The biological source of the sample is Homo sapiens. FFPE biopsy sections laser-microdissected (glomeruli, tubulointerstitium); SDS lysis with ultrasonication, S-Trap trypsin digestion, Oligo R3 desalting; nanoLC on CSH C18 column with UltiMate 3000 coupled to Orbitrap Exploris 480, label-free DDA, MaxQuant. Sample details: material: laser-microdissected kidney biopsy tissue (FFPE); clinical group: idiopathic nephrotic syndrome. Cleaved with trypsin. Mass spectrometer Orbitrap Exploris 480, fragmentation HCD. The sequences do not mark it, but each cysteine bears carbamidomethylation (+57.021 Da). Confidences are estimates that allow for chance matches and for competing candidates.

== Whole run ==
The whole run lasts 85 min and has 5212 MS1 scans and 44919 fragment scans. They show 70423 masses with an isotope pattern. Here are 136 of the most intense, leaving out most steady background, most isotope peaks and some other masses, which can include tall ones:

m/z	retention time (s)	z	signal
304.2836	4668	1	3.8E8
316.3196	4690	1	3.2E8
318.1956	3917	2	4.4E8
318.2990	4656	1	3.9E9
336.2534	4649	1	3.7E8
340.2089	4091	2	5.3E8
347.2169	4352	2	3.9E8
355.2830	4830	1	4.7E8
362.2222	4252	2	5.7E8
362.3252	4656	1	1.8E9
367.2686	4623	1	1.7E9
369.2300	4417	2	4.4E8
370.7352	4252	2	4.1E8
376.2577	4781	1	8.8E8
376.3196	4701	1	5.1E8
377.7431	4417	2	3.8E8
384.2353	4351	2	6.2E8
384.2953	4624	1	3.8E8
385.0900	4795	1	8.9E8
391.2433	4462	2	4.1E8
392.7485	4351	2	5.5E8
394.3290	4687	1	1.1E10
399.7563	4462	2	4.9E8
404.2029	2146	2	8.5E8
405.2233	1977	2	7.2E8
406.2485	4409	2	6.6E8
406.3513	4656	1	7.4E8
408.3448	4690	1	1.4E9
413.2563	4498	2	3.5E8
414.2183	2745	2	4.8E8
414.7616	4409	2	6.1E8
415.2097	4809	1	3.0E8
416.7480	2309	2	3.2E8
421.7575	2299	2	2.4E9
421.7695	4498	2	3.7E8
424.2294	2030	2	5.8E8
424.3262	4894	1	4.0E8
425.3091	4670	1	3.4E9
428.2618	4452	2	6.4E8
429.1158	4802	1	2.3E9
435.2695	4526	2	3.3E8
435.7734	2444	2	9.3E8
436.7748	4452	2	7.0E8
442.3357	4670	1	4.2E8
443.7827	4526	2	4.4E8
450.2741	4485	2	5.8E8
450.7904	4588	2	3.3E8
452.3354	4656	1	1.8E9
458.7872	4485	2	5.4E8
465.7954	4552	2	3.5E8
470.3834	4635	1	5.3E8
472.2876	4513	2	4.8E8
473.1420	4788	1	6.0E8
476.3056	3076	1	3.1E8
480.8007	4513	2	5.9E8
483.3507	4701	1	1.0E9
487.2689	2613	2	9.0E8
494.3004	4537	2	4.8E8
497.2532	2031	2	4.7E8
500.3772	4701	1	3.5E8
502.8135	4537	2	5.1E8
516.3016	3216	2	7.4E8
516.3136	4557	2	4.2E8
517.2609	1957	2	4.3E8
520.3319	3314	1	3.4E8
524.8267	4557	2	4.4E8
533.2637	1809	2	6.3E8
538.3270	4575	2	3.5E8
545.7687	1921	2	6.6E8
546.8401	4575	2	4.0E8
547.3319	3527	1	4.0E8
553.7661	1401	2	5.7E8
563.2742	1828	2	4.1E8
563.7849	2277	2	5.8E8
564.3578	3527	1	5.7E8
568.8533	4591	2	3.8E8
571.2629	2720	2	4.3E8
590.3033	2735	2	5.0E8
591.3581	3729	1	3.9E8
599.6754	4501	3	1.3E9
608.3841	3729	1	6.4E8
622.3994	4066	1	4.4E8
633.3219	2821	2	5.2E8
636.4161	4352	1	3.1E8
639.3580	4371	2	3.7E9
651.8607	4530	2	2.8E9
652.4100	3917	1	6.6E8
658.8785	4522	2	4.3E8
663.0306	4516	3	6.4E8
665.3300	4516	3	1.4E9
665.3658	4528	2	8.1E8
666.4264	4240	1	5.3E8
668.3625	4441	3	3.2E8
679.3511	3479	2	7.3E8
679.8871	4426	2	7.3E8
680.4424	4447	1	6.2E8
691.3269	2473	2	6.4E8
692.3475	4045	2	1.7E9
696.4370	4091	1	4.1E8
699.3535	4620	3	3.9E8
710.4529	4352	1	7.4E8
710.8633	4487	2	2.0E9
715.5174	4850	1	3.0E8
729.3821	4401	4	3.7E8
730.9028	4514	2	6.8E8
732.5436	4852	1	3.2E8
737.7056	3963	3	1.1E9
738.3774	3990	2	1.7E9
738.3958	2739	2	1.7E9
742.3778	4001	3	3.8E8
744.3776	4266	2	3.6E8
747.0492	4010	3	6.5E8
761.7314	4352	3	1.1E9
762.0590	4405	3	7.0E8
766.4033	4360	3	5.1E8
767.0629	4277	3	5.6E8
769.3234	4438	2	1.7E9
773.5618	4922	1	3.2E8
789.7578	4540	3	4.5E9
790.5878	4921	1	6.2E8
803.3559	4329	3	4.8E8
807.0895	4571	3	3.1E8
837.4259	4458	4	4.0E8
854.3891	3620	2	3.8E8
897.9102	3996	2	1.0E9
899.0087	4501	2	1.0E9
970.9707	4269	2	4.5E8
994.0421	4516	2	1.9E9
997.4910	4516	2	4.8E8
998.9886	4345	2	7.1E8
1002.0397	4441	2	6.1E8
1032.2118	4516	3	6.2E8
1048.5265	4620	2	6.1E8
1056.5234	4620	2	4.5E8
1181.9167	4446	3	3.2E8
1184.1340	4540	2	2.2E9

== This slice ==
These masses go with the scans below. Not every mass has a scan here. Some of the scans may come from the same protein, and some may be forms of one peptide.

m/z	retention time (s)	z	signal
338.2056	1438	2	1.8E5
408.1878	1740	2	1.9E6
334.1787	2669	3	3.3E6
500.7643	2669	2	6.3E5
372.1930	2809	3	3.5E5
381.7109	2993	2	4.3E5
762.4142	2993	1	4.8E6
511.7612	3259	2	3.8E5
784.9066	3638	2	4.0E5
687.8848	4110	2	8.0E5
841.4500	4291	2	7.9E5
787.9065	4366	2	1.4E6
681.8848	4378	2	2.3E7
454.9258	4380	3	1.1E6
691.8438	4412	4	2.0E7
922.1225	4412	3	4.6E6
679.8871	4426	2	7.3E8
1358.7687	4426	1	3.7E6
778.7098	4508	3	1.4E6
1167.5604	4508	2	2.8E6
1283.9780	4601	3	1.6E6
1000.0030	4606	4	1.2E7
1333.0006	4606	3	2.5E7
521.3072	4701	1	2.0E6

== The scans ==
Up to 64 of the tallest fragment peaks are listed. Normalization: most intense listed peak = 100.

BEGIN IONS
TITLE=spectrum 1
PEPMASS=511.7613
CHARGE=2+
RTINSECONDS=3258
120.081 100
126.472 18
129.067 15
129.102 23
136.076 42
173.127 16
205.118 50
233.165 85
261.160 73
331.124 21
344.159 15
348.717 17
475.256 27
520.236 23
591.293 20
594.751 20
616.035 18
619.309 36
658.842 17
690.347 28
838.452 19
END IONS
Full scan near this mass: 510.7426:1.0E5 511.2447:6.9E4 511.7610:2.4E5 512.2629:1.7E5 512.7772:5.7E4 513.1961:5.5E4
Labelled peaks: y2 +VS 205.118, b2 +FL 261.160, b4 +VD 475.256, b6 +SG 619.309, b7 +A 690.347, a2 233.165, int. GA 129.067, int. DSGA 331.124, int. SGAQ 344.159, imm F 120.081
Possible sequences: {"FLVDSGAQVS": "99%"}
Protein: Retroviral-like aspartic protease 1 (ASPRV1, Q53RT3)

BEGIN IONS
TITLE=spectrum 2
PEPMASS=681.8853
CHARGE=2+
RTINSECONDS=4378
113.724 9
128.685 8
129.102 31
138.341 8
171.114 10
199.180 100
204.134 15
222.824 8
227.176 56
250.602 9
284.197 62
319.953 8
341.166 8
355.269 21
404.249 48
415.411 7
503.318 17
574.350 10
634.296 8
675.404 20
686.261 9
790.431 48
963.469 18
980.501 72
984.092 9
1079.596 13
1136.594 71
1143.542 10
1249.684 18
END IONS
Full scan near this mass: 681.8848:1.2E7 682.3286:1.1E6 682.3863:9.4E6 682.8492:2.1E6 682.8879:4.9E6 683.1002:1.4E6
Labelled peaks: y2 +GK 204.134, y4 +SL 404.249, y5 +V 503.318, y6 +A 574.350, y7 +T 675.404, y8 +D 790.431, y9 +W[Trp->Kynurenin] 980.501, y11 +GV 1136.594, y12 +L 1249.684, b2 +IL 227.176, b3 +G 284.197, y1-H2O 129.102, y9-NH3 963.469, a2 199.180, int. LG 171.114
Possible sequences: {"ILGVW[Trp->Kynurenin]DTAVSLGK": "90%"}
Protein: Retroviral-like aspartic protease 1 (ASPRV1, Q53RT3)

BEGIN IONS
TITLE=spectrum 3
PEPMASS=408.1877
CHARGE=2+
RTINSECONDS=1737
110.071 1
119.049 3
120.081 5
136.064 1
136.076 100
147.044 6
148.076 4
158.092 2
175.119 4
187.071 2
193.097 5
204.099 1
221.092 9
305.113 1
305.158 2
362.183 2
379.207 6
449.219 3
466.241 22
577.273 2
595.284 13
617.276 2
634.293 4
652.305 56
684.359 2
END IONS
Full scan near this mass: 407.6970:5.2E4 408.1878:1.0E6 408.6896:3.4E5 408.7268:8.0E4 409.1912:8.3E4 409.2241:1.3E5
Labelled peaks: y1 +R 175.119, y3 +FG 379.207, y4 +S 466.241, y5 +E 595.284, y6 +G 652.305, b2 +YG 221.092, y1-NH3 158.092, y3-NH3 362.183, y4-NH3 449.219, y5-H2O 577.273, y6-H2O 634.293, a2 193.097, int. GE 187.071, imm F 120.081, imm Y 136.076
Possible sequences: {"YGESFGR": "99%"}
Protein: Zinc finger protein with KRAB and SCAN domains 2 (ZKSCAN2, Q63HK3)

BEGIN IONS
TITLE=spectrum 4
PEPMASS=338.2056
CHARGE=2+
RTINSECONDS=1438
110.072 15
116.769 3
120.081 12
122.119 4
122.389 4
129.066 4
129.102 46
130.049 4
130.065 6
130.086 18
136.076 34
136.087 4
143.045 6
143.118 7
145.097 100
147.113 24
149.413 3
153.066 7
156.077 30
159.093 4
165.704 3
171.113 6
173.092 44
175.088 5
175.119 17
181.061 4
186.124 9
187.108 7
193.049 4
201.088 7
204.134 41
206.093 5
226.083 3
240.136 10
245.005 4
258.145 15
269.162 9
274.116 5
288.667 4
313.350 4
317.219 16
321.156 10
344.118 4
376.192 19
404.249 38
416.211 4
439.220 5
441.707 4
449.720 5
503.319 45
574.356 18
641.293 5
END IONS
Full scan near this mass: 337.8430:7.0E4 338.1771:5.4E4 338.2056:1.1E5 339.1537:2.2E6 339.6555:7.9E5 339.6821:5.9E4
Relative to scan 2, the neutral mass is about 687.36 Da lighter. Shared peaks include that scan's y2, y4, y5 and y6.
Labelled peaks: y1 +K 147.113, y2 +G 204.134, y3 +L 317.219, y4 +S 404.249, y5 +V 503.319, y6 +A 574.356, b2 +TA 173.092, y1-H2O 129.102, y1-NH3 130.086, y2-H2O 186.124, y2-NH3 187.108, a2 145.097, int. AV-CO 143.118, int. AV 171.113, int. AVS-H2O 240.136, int. AVS 258.145
Possible sequences: {"TAVSLGK": "99%"}
Protein: Retroviral-like aspartic protease 1 (ASPRV1, Q53RT3)

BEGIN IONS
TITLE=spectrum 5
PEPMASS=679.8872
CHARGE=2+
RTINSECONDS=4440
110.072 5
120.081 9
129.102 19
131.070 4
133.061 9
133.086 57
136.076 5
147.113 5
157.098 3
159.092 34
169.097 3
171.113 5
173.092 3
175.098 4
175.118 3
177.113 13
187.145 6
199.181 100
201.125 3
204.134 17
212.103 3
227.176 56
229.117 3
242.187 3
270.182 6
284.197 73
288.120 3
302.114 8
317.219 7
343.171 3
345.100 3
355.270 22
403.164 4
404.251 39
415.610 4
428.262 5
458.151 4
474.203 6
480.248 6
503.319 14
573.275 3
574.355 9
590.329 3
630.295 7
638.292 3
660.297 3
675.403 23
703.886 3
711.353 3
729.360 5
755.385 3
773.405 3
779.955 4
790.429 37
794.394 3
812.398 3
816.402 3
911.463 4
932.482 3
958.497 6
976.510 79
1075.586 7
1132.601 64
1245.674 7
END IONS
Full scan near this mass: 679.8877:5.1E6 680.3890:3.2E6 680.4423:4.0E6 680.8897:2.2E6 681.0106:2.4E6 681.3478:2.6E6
Relative to scan 2, this peptide measures about 4.00 Da lighter. Shared peaks include scan 2's b2, b3, y2, y4, y5, y6, y7 and y8. Moved by the same mass: that scan's y9 to 976.510, y11 to 1132.601, y12 to 1245.674.
Labelled peaks: y1 +K 147.113, y2 +G 204.134, y3 +L 317.219, y4 +S 404.251, y5 +V 503.319, y6 +A 574.355, y7 +T 675.403, y8 +D 790.429, y9 +W 976.510, y10 +V 1075.586, y11 +G 1132.601, y12 +L 1245.674, b2 +IL 227.176, b3 +G 284.197, y1-H2O 129.102, y8-NH3 773.405, y9-H2O 958.497, y9-NH3(2+) 480.248, a2 199.181, int. GV 157.098, int. LG 171.113, int. TA 173.092, int. SL 201.125, int. LGV 270.182, int. DTA 288.120, int. WD 302.114, int. WDT 403.164, imm W 159.092
Possible sequences: {"ILGVWDTAVSLGK": "99%"}
Protein: Retroviral-like aspartic protease 1 (ASPRV1, Q53RT3)

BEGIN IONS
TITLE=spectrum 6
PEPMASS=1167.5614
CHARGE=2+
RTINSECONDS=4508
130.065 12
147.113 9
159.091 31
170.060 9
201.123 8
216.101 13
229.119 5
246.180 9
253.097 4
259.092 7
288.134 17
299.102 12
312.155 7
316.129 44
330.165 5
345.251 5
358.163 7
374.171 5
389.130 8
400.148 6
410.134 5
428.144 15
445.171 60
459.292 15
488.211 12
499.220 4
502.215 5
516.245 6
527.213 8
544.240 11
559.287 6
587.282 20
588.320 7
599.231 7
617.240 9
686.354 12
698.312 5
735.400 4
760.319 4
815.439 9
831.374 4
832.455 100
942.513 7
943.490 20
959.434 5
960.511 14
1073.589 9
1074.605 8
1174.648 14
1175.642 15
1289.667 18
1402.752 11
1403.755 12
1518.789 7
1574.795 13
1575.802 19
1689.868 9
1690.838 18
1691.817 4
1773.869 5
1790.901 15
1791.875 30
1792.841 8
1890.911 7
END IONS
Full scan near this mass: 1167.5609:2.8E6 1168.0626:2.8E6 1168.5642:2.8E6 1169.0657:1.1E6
Labelled peaks: y1 +K 147.113, y2 +V 246.180, y3 +V 345.251, y4 +N 459.292, y6 +FE 735.400, y7 +P 832.455, y8 +Q 960.511, y9 +L 1073.589, y10 +T 1174.648, y11 +D 1289.667, y12 +L 1402.752, y14 +GD 1574.795, y16 +TD 1790.901, b2 +WE 316.129, b3 +E 445.171, b4 +V 544.240, b6 +TD 760.319, y7-NH3 815.439, y8-H2O 942.513, y8-NH3 943.490, y16-NH3 1773.869, a2 288.134, a4 516.245, int. VT 201.123, int. EV 229.119, int. EE 259.092, int. EVT-H2O 312.155, int. EVT 330.165, int. EEV 358.163, int. PFE 374.171, int. TDGD 389.130, int. PFEN 488.211, int. PFENV 587.282, int. PFENVV 686.354, imm W 159.091, y10 iso1 1175.642, y12 iso1 1403.755, y14 iso1 1575.802
Possible sequences: {"WEEVTDGDLDTLQPFENVVK": "99%"}
Protein: Retroviral-like aspartic protease 1 (ASPRV1, Q53RT3)

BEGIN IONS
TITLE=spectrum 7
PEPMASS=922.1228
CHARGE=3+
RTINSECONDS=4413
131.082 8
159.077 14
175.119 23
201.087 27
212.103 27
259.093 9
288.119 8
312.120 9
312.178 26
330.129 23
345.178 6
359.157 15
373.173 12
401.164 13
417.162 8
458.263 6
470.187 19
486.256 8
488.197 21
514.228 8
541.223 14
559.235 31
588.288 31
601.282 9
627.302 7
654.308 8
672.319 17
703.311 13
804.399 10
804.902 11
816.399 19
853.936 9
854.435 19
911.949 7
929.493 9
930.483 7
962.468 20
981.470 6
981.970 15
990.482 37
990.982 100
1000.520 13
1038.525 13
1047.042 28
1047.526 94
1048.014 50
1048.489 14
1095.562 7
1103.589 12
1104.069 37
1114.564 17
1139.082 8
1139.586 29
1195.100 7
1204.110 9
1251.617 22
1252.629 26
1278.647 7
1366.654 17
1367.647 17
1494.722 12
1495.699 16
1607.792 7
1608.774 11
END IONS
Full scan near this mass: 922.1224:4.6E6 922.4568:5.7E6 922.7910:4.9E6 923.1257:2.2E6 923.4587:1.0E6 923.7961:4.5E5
Labelled peaks: y1 +R 175.119, y2 +H 312.178, y4 +FE 588.288, y5 +D 703.311, y6 +L 816.399, y7 +I 929.493, y8 +A 1000.520, y9 +N 1114.564, y10 +H 1251.617, y11 +D 1366.654, y12 +Q 1494.722, y13 +L 1607.792, y13(2+) 804.399, y14(2+) +V 853.936, y17(2+) +GTD 990.482, y20(2+) +AII 1139.082, b2 +AS 159.077, b4 +AE 359.157, b5 +E 488.197, b6 +A 559.235, b7 +I 672.319, y17-H2O(2+) 981.470, y17-NH3(2+) 981.970, y21-NH3(2+) 1195.100, b3-H2O 212.103, b5-H2O 470.187, b6-H2O 541.223, b7-H2O 654.308, b13-H2O 1252.629, a2 131.082, int. AE 201.087, int. EE 259.093, int. SAE 288.119, int. AEE-H2O 312.120, int. AEE 330.129, int. GTDV 373.173, int. AEEA 401.164, int. SAEE 417.162, y13(2+) iso1 804.902, y14(2+) iso1 854.435, y11 iso1 1367.647
Possible sequences: {"ASAEEAIIGTDVLQDHNAILDFEHR": "99%"}
Protein: Retroviral-like aspartic protease 1 (ASPRV1, Q53RT3)

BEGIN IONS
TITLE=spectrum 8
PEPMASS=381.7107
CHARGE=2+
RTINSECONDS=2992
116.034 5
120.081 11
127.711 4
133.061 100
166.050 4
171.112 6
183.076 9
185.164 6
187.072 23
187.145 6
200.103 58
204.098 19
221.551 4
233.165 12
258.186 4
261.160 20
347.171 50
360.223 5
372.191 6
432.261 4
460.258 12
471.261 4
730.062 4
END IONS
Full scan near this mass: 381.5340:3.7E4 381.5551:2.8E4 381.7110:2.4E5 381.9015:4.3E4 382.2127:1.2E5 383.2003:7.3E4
Labelled peaks: y1 +N 133.061, y2 +A 204.098, b2 +AQ 200.103, b3 +F 347.171, b4 +L 460.258, y1-NH3 116.034, y2-NH3 187.072, b2-NH3 183.076, a4 432.261, int. VA 171.112, int. FL-CO 233.165, int. FL 261.160, imm F 120.081
Possible sequences: {"AQFLVAN": "98%"}
Protein: Retroviral-like aspartic protease 1 (ASPRV1, Q53RT3)

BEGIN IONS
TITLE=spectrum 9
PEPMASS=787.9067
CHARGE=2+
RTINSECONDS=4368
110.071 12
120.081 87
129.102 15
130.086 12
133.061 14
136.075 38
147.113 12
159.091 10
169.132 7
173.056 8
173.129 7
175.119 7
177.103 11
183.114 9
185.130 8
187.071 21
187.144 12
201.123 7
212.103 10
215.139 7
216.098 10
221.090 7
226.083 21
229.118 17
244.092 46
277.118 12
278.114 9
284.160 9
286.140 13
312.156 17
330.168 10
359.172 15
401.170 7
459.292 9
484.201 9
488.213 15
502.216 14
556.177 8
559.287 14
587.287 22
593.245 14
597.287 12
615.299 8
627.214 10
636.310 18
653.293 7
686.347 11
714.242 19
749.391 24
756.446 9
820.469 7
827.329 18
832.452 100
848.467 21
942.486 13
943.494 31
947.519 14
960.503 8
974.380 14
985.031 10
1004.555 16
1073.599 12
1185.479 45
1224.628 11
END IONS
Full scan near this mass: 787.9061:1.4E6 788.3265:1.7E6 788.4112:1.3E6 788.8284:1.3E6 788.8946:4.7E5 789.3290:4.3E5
Relative to scan 6, the neutral mass is about 759.31 Da lighter. The peaks in common include that scan's y1, y4, y7, y8 and y9.
Labelled peaks: y1 +K 147.113, y4 +NVV 459.292, y7 +PFE 832.452, y8 +Q 960.503, y9 +L 1073.599, b2 +GD 173.056, b3 +L 286.140, b4 +D 401.170, b5 +T 502.216, b6 +L 615.299, y1-H2O 129.102, y1-NH3 130.086, y8-NH3 943.494, b5-H2O 484.201, b6-H2O 597.287, int. LDT-H2O 312.156, int. LDT 330.168, int. PFEN 488.213, int. PFENV 587.287, int. PFENVV 686.347, imm F 120.081
Possible sequences: {"GDLDTLQPFENVVK": "99%"}
Protein: Retroviral-like aspartic protease 1 (ASPRV1, Q53RT3)

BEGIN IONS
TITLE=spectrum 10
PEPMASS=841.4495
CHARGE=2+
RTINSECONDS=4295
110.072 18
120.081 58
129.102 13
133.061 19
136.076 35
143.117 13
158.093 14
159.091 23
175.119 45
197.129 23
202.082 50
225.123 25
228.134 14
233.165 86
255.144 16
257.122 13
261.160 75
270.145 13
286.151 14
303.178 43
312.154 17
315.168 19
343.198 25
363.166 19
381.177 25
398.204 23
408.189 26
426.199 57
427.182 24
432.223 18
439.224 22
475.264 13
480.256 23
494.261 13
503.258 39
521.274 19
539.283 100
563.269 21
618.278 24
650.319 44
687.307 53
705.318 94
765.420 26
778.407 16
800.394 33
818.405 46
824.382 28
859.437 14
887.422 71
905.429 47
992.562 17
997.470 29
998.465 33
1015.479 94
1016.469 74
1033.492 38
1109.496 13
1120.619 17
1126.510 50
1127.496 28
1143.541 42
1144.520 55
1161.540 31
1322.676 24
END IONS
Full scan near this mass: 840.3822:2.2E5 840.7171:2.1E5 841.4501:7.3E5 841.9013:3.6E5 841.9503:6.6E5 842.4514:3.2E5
Labelled peaks: y3 +PNL 343.198, y4 +H 480.256, y7 +SVV 765.420, y9 +QV 992.562, y11 +GA 1120.619, y13 +DS 1322.676, b2 +FL 261.160, b4 +VD 475.264, b8 818.405, y2-H2O 228.134, b8-H2O 800.394, a2 233.165, int. QVS 315.168, imm H 110.072, imm F 120.081
Possible sequences: {"FLVDSGAQVSVVHPNL": "99%"}
Protein: Retroviral-like aspartic protease 1 (ASPRV1, Q53RT3)

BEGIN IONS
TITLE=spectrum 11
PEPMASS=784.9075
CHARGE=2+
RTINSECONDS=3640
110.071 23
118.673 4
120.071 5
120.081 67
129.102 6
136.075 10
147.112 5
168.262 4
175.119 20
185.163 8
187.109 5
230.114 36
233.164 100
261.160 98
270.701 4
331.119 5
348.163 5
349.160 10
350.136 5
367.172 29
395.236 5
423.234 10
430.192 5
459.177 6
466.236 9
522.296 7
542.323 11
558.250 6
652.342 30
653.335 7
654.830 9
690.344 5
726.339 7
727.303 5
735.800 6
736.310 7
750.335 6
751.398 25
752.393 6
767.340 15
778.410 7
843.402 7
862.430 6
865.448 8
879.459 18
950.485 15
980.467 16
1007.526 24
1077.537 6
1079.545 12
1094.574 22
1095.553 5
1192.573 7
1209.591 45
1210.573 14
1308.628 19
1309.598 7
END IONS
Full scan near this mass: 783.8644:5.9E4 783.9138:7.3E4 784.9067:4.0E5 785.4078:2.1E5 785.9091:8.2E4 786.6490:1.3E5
Against scan 10, the neutral mass is about 113.08 Da lighter. Shared peaks include that scan's b2. Moved by the same mass: that scan's y3 to 230.114 (y2 here), y4 to 367.172 (y3 here), y7 to 652.342 (y6 here), y9 to 879.459 (y8 here), y11 to 1007.526 (y10 here).
Labelled peaks: y2 +PN 230.114, y3 +H 367.172, y4 +V 466.236, y6 +SV 652.342, y7 +V 751.398, y8 +Q 879.459, y10 +GA 1007.526, y11 +S 1094.574, y12 +D 1209.591, y13(2+) +V 654.830, b2 +FL 261.160, b7 690.344, y3-H2O 349.160, y8-NH3 862.430, y11-NH3 1077.537, y12-NH3 1192.573, a2 233.164, int. VS 187.109, int. SVVH 423.234, imm H 110.071, imm F 120.081
Possible sequences: {"FLVDSGAQVSVVHPN": "99%"}
Protein: Retroviral-like aspartic protease 1 (ASPRV1, Q53RT3)

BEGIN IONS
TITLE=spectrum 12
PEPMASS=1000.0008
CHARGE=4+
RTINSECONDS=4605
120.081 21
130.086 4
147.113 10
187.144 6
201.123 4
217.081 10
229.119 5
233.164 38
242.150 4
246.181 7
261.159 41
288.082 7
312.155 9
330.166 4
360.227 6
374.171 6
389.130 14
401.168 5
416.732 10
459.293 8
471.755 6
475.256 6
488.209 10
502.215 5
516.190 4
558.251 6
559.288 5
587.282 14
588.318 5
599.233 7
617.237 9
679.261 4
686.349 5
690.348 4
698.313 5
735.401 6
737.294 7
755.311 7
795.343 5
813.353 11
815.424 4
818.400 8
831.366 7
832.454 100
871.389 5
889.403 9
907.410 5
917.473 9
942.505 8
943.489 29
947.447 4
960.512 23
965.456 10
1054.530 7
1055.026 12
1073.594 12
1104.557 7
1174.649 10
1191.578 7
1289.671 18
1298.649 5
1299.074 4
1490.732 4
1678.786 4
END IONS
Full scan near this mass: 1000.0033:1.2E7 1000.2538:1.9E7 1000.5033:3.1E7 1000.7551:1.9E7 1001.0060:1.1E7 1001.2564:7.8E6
Against scan 6, this peptide measures about 1662.87 Da heavier. Recurring here: that scan's y2, y4, y6, y7, y8, y9, y10 and y11.
Labelled peaks: y1 +K 147.113, y2 +V 246.181, y4 +NV 459.293, y6 +FE 735.401, y7 +P 832.454, y7(2+) 416.732, y8 +Q 960.512, y9 +L 1073.594, y10 +T 1174.649, y11 +D 1289.671, b2 +FL 261.159, b3 +V 360.227, b4 +D 475.256, b7 +SGA 690.348, b8 +Q 818.400, b9 +V 917.473, b19(2+) 1054.530, y1-NH3 130.086, y7-NH3 815.424, y8-H2O 942.505, y8-NH3 943.489, y8-H2O(2+) 471.755, a2 233.164, int. VT 201.123, int. TD 217.081, int. EV 229.119, int. LQ 242.150, int. DGD 288.082, int. EVT-H2O 312.155, int. EVT 330.166, int. PFE 374.171, int. TDGD 389.130, int. DGDL 401.168, int. PFEN 488.209, int. LWEE 558.251, int. PFENV 587.282, int. PFENVV 686.349, imm F 120.081, b19(2+) iso1 1055.026
Possible sequences: {"FLVDSGAQVSVVHPNLWEEVTDGDLDTLQPFENVVK": "90%"}
Protein: Retroviral-like aspartic protease 1 (ASPRV1, Q53RT3)

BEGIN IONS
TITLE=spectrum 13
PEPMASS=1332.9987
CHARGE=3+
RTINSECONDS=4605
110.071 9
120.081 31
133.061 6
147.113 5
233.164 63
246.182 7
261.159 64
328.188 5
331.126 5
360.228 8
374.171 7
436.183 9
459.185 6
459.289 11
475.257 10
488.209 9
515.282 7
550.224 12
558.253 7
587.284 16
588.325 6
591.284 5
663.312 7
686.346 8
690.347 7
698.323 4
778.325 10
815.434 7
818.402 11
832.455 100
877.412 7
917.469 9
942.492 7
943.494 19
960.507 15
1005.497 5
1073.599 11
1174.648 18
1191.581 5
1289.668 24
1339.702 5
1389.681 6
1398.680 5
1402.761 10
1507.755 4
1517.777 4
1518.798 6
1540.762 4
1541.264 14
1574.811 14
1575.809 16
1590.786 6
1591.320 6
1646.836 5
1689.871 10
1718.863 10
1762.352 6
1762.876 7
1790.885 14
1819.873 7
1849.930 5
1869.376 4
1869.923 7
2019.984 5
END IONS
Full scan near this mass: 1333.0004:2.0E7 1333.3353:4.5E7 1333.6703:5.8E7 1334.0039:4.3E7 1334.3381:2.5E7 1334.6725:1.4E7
Same neutral mass as scan 12, in a different charge state and at about the same time. The peaks in common include scan 12's y1, y2, y4, y7, y8, y9, y10 and y11.
Labelled peaks: y1 +K 147.113, y2 +V 246.182, y4 +NV 459.289, y5 +E 588.325, y7 +PF 832.455, y8 +Q 960.507, y9 +L 1073.599, y10 +T 1174.648, y11 +D 1289.668, y12 +L 1402.761, y13 +D 1517.777, y14 +G 1574.811, y16 +TD 1790.885, y27(2+) 1540.762, y30(2+) +AQV 1689.871, b2 +FL 261.159, b3 +V 360.228, b4 +D 475.257, b7 +SGA 690.347, b8 +Q 818.402, b9 +V 917.469, b13 1339.702, b17 1849.930, y7-NH3 815.434, y8-H2O 942.492, y8-NH3 943.494, y24-NH3(2+) 1389.681, b16-NH3 1646.836, a2 233.164, int. LVD 328.188, int. DSGA 331.126, int. PFE 374.171, int. LWEE 558.253, int. PFENV 587.284, int. PFENVV 686.346, imm H 110.071, imm F 120.081, y27(2+) iso1 1541.264, y14 iso1 1575.809
Possible sequences: {"FLVDSGAQVSVVHPNLWEEVTDGDLDTLQPFENVVK": "99%"}
Protein: Retroviral-like aspartic protease 1 (ASPRV1, Q53RT3)

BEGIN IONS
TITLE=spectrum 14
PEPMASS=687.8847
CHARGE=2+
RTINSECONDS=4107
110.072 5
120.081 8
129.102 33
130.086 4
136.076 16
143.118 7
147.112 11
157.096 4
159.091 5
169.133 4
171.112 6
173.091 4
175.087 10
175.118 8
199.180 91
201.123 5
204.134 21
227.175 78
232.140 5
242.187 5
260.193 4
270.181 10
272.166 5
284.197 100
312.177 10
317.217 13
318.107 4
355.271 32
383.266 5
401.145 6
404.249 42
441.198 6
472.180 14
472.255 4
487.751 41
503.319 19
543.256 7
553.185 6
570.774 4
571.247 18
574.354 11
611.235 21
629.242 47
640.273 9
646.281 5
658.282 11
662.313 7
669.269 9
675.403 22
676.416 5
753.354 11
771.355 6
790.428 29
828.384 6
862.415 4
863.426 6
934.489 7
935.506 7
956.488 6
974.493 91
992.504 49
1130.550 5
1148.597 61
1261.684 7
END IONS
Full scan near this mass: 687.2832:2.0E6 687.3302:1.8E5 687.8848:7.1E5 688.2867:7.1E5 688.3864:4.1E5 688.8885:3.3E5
Relative to scan 5, the neutral mass is about 15.99 Da heavier. Recurring here: that scan's y1, y2, y3, y4, y5, y6, y7 and y8. Moved by the same mass: that scan's y9 to 992.504, y11 to 1148.597, y12 to 1261.684.
Labelled peaks: y1 +K 147.112, y2 +G 204.134, y3 +L 317.217, y4 +S 404.249, y5 +V 503.319, y6 +A 574.354, y7 +T 675.403, y8 +D 790.428, y9 +W[Oxidation] 992.504, y11 +GV 1148.597, y12 +L 1261.684, b2 +IL 227.175, b3 +G 284.197, b4 +V 383.266, y1-H2O 129.102, y1-NH3 130.086, y9-H2O 974.493, y9-H2O(2+) 487.751, a2 199.180, a4 355.271, int. LG-CO 143.118, int. GV 157.096, int. LG 171.112, int. TA 173.091, int. SL 201.123, int. LGV 270.181, int. W[Oxidation]D 318.107, int. LGVW[Oxidation] 472.255, imm W 159.091
Possible sequences: {"ILGVW[Oxidation]DTAVSLGK": "90%"}
Protein: Retroviral-like aspartic protease 1 (ASPRV1, Q53RT3)

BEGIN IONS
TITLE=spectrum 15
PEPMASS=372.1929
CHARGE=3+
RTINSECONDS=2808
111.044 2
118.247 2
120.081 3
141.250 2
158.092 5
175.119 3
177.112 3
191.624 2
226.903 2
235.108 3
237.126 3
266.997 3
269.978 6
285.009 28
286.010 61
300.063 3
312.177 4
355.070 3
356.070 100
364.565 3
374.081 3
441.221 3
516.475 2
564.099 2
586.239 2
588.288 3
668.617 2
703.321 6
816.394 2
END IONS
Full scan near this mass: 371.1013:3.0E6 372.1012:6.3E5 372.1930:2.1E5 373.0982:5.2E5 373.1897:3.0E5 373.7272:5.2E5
Against scan 7, this peptide measures about 1649.79 Da lighter. Shared peaks include scan 7's y1, y2, y4, y5 and y6.
Labelled peaks: y1 +R 175.119, y2 +H 312.177, y3 +E 441.221, y4 +F 588.288, y5 +D 703.321, y6 +L 816.394, a2 158.092, imm F 120.081
Possible sequences: {"NAILDFEHR": "90%"}
Protein: Retroviral-like aspartic protease 1 (ASPRV1, Q53RT3)

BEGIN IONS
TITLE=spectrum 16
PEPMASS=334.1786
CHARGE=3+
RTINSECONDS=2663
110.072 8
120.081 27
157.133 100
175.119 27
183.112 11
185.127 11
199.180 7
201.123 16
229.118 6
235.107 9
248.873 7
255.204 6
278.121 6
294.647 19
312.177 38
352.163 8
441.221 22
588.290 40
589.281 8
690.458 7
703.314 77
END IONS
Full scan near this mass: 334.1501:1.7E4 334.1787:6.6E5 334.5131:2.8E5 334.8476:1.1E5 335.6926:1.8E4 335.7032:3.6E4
Relative to scan 15, this peptide measures about 114.04 Da lighter. The peaks in common include scan 15's y1, y2, y3, y4 and y5.
Labelled peaks: y1 +R 175.119, y2 +H 312.177, y3 +E 441.221, y4 +F 588.290, y4(2+) 294.647, y5 +D 703.314, y5(2+) 352.163, b2 +AI 185.127, a2 157.133, int. LD-CO 201.123, int. LD 229.118, imm H 110.072, imm F 120.081
Possible sequences: {"AILDFEHR": "99%"}
Protein: Retroviral-like aspartic protease 1 (ASPRV1, Q53RT3)

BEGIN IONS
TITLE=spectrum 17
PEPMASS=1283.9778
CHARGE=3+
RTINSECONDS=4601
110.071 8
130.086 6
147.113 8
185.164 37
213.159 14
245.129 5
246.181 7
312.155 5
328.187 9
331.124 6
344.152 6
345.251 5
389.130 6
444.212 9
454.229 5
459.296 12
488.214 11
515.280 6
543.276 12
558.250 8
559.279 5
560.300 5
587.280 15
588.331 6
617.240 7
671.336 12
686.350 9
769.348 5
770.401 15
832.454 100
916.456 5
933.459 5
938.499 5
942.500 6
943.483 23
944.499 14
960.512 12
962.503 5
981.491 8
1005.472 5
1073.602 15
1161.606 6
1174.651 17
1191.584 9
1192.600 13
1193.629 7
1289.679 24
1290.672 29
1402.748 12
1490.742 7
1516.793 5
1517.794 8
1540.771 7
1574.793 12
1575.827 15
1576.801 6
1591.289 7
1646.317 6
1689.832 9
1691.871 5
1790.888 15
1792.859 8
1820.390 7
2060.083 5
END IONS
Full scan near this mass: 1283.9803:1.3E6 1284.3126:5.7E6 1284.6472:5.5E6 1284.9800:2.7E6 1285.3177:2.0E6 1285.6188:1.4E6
Compared with scan 12, the neutral mass is about 147.06 Da lighter. Recurring here: that scan's y1, y2, y4, y7, y8, y9 and y10. Moved by the same mass: scan 12's b3 to 213.159 (b2 here), b4 to 328.187 (b3 here), b7 to 543.276 (b6 here), b8 to 671.336 (b7 here), b9 to 770.401 (b8 here).
Labelled peaks: y1 +K 147.113, y2 +V 246.181, y3 +V 345.251, y4 +N 459.296, y5 +E 588.331, y7 +PF 832.454, y8 +Q 960.512, y9 +L 1073.602, y10 +T 1174.651, y12 +LD 1402.748, y13 +D 1517.794, y14 +G 1574.793, y15 +D 1689.832, y16 +T 1790.888, y27(2+) 1540.771, b2 +LV 213.159, b3 +D 328.187, b6 +SGA 543.276, b7 +Q 671.336, b8 +V 770.401, b13 1289.679, b15 +NL 1516.793, b17(2+) +WE 916.456, b19 +EV 2060.083, y1-NH3 130.086, y8-H2O 942.500, y8-NH3 943.483, b5-H2O 454.229, b10-H2O 938.499, a2 185.164, a6 515.280, int. PF 245.129, int. DSGA 331.124, int. TDGD 389.130, int. PFEN 488.214, int. PFENV 587.280, int. PFENVV 686.350, int. PNLWEE 769.348, imm H 110.071, b13 iso1 1290.672
Possible sequences: {"LVDSGAQVSVVHPNLWEEVTDGDLDTLQPFENVVK": "99%"}
Protein: Retroviral-like aspartic protease 1 (ASPRV1, Q53RT3)

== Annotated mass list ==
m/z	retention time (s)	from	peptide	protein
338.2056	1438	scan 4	TAVSLGK	ASPRV1
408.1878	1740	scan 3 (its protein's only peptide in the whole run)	YGESFGR	ZKSCAN2 (rests on one peptide)
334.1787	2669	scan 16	AILDFEHR	ASPRV1
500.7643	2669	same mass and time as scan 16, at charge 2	AILDFEHR	ASPRV1
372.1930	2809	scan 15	NAILDFEHR	ASPRV1
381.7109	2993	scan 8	AQFLVAN	ASPRV1
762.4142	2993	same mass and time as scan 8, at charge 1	AQFLVAN	ASPRV1
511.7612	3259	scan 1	FLVDSGAQVS	ASPRV1
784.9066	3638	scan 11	FLVDSGAQVSVVHPN	ASPRV1
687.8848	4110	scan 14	ILGVW[Oxidation]DTAVSLGK	ASPRV1
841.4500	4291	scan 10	FLVDSGAQVSVVHPNL	ASPRV1
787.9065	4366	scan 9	GDLDTLQPFENVVK	ASPRV1
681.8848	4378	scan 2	ILGVW[Trp->Kynurenin]DTAVSLGK	ASPRV1
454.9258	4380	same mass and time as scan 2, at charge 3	ILGVW[Trp->Kynurenin]DTAVSLGK	ASPRV1
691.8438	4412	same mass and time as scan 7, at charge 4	ASAEEAIIGTDVLQDHNAILDFEHR	ASPRV1
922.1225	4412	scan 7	ASAEEAIIGTDVLQDHNAILDFEHR	ASPRV1
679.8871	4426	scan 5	ILGVWDTAVSLGK	ASPRV1
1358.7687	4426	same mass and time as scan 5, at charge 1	ILGVWDTAVSLGK	ASPRV1
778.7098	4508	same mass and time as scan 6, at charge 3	WEEVTDGDLDTLQPFENVVK	ASPRV1
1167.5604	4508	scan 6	WEEVTDGDLDTLQPFENVVK	ASPRV1
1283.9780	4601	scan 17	LVDSGAQVSVVHPNLWEEVTDGDLDTLQPFENVVK	ASPRV1
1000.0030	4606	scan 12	FLVDSGAQVSVVHPNLWEEVTDGDLDTLQPFENVVK	ASPRV1
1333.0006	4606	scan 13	FLVDSGAQVSVVHPNLWEEVTDGDLDTLQPFENVVK	ASPRV1
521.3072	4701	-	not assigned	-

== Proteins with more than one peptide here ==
- Scans 1, 2, 4, 5, 6, 7, 8, 9, 10, 11, 12, 13, 14, 15, 16 and 17: 13 peptides of Retroviral-like aspartic protease 1 (ASPRV1, Q53RT3). These scans cover residues 209-244, 253-265 and 270-301 of its 343 residues.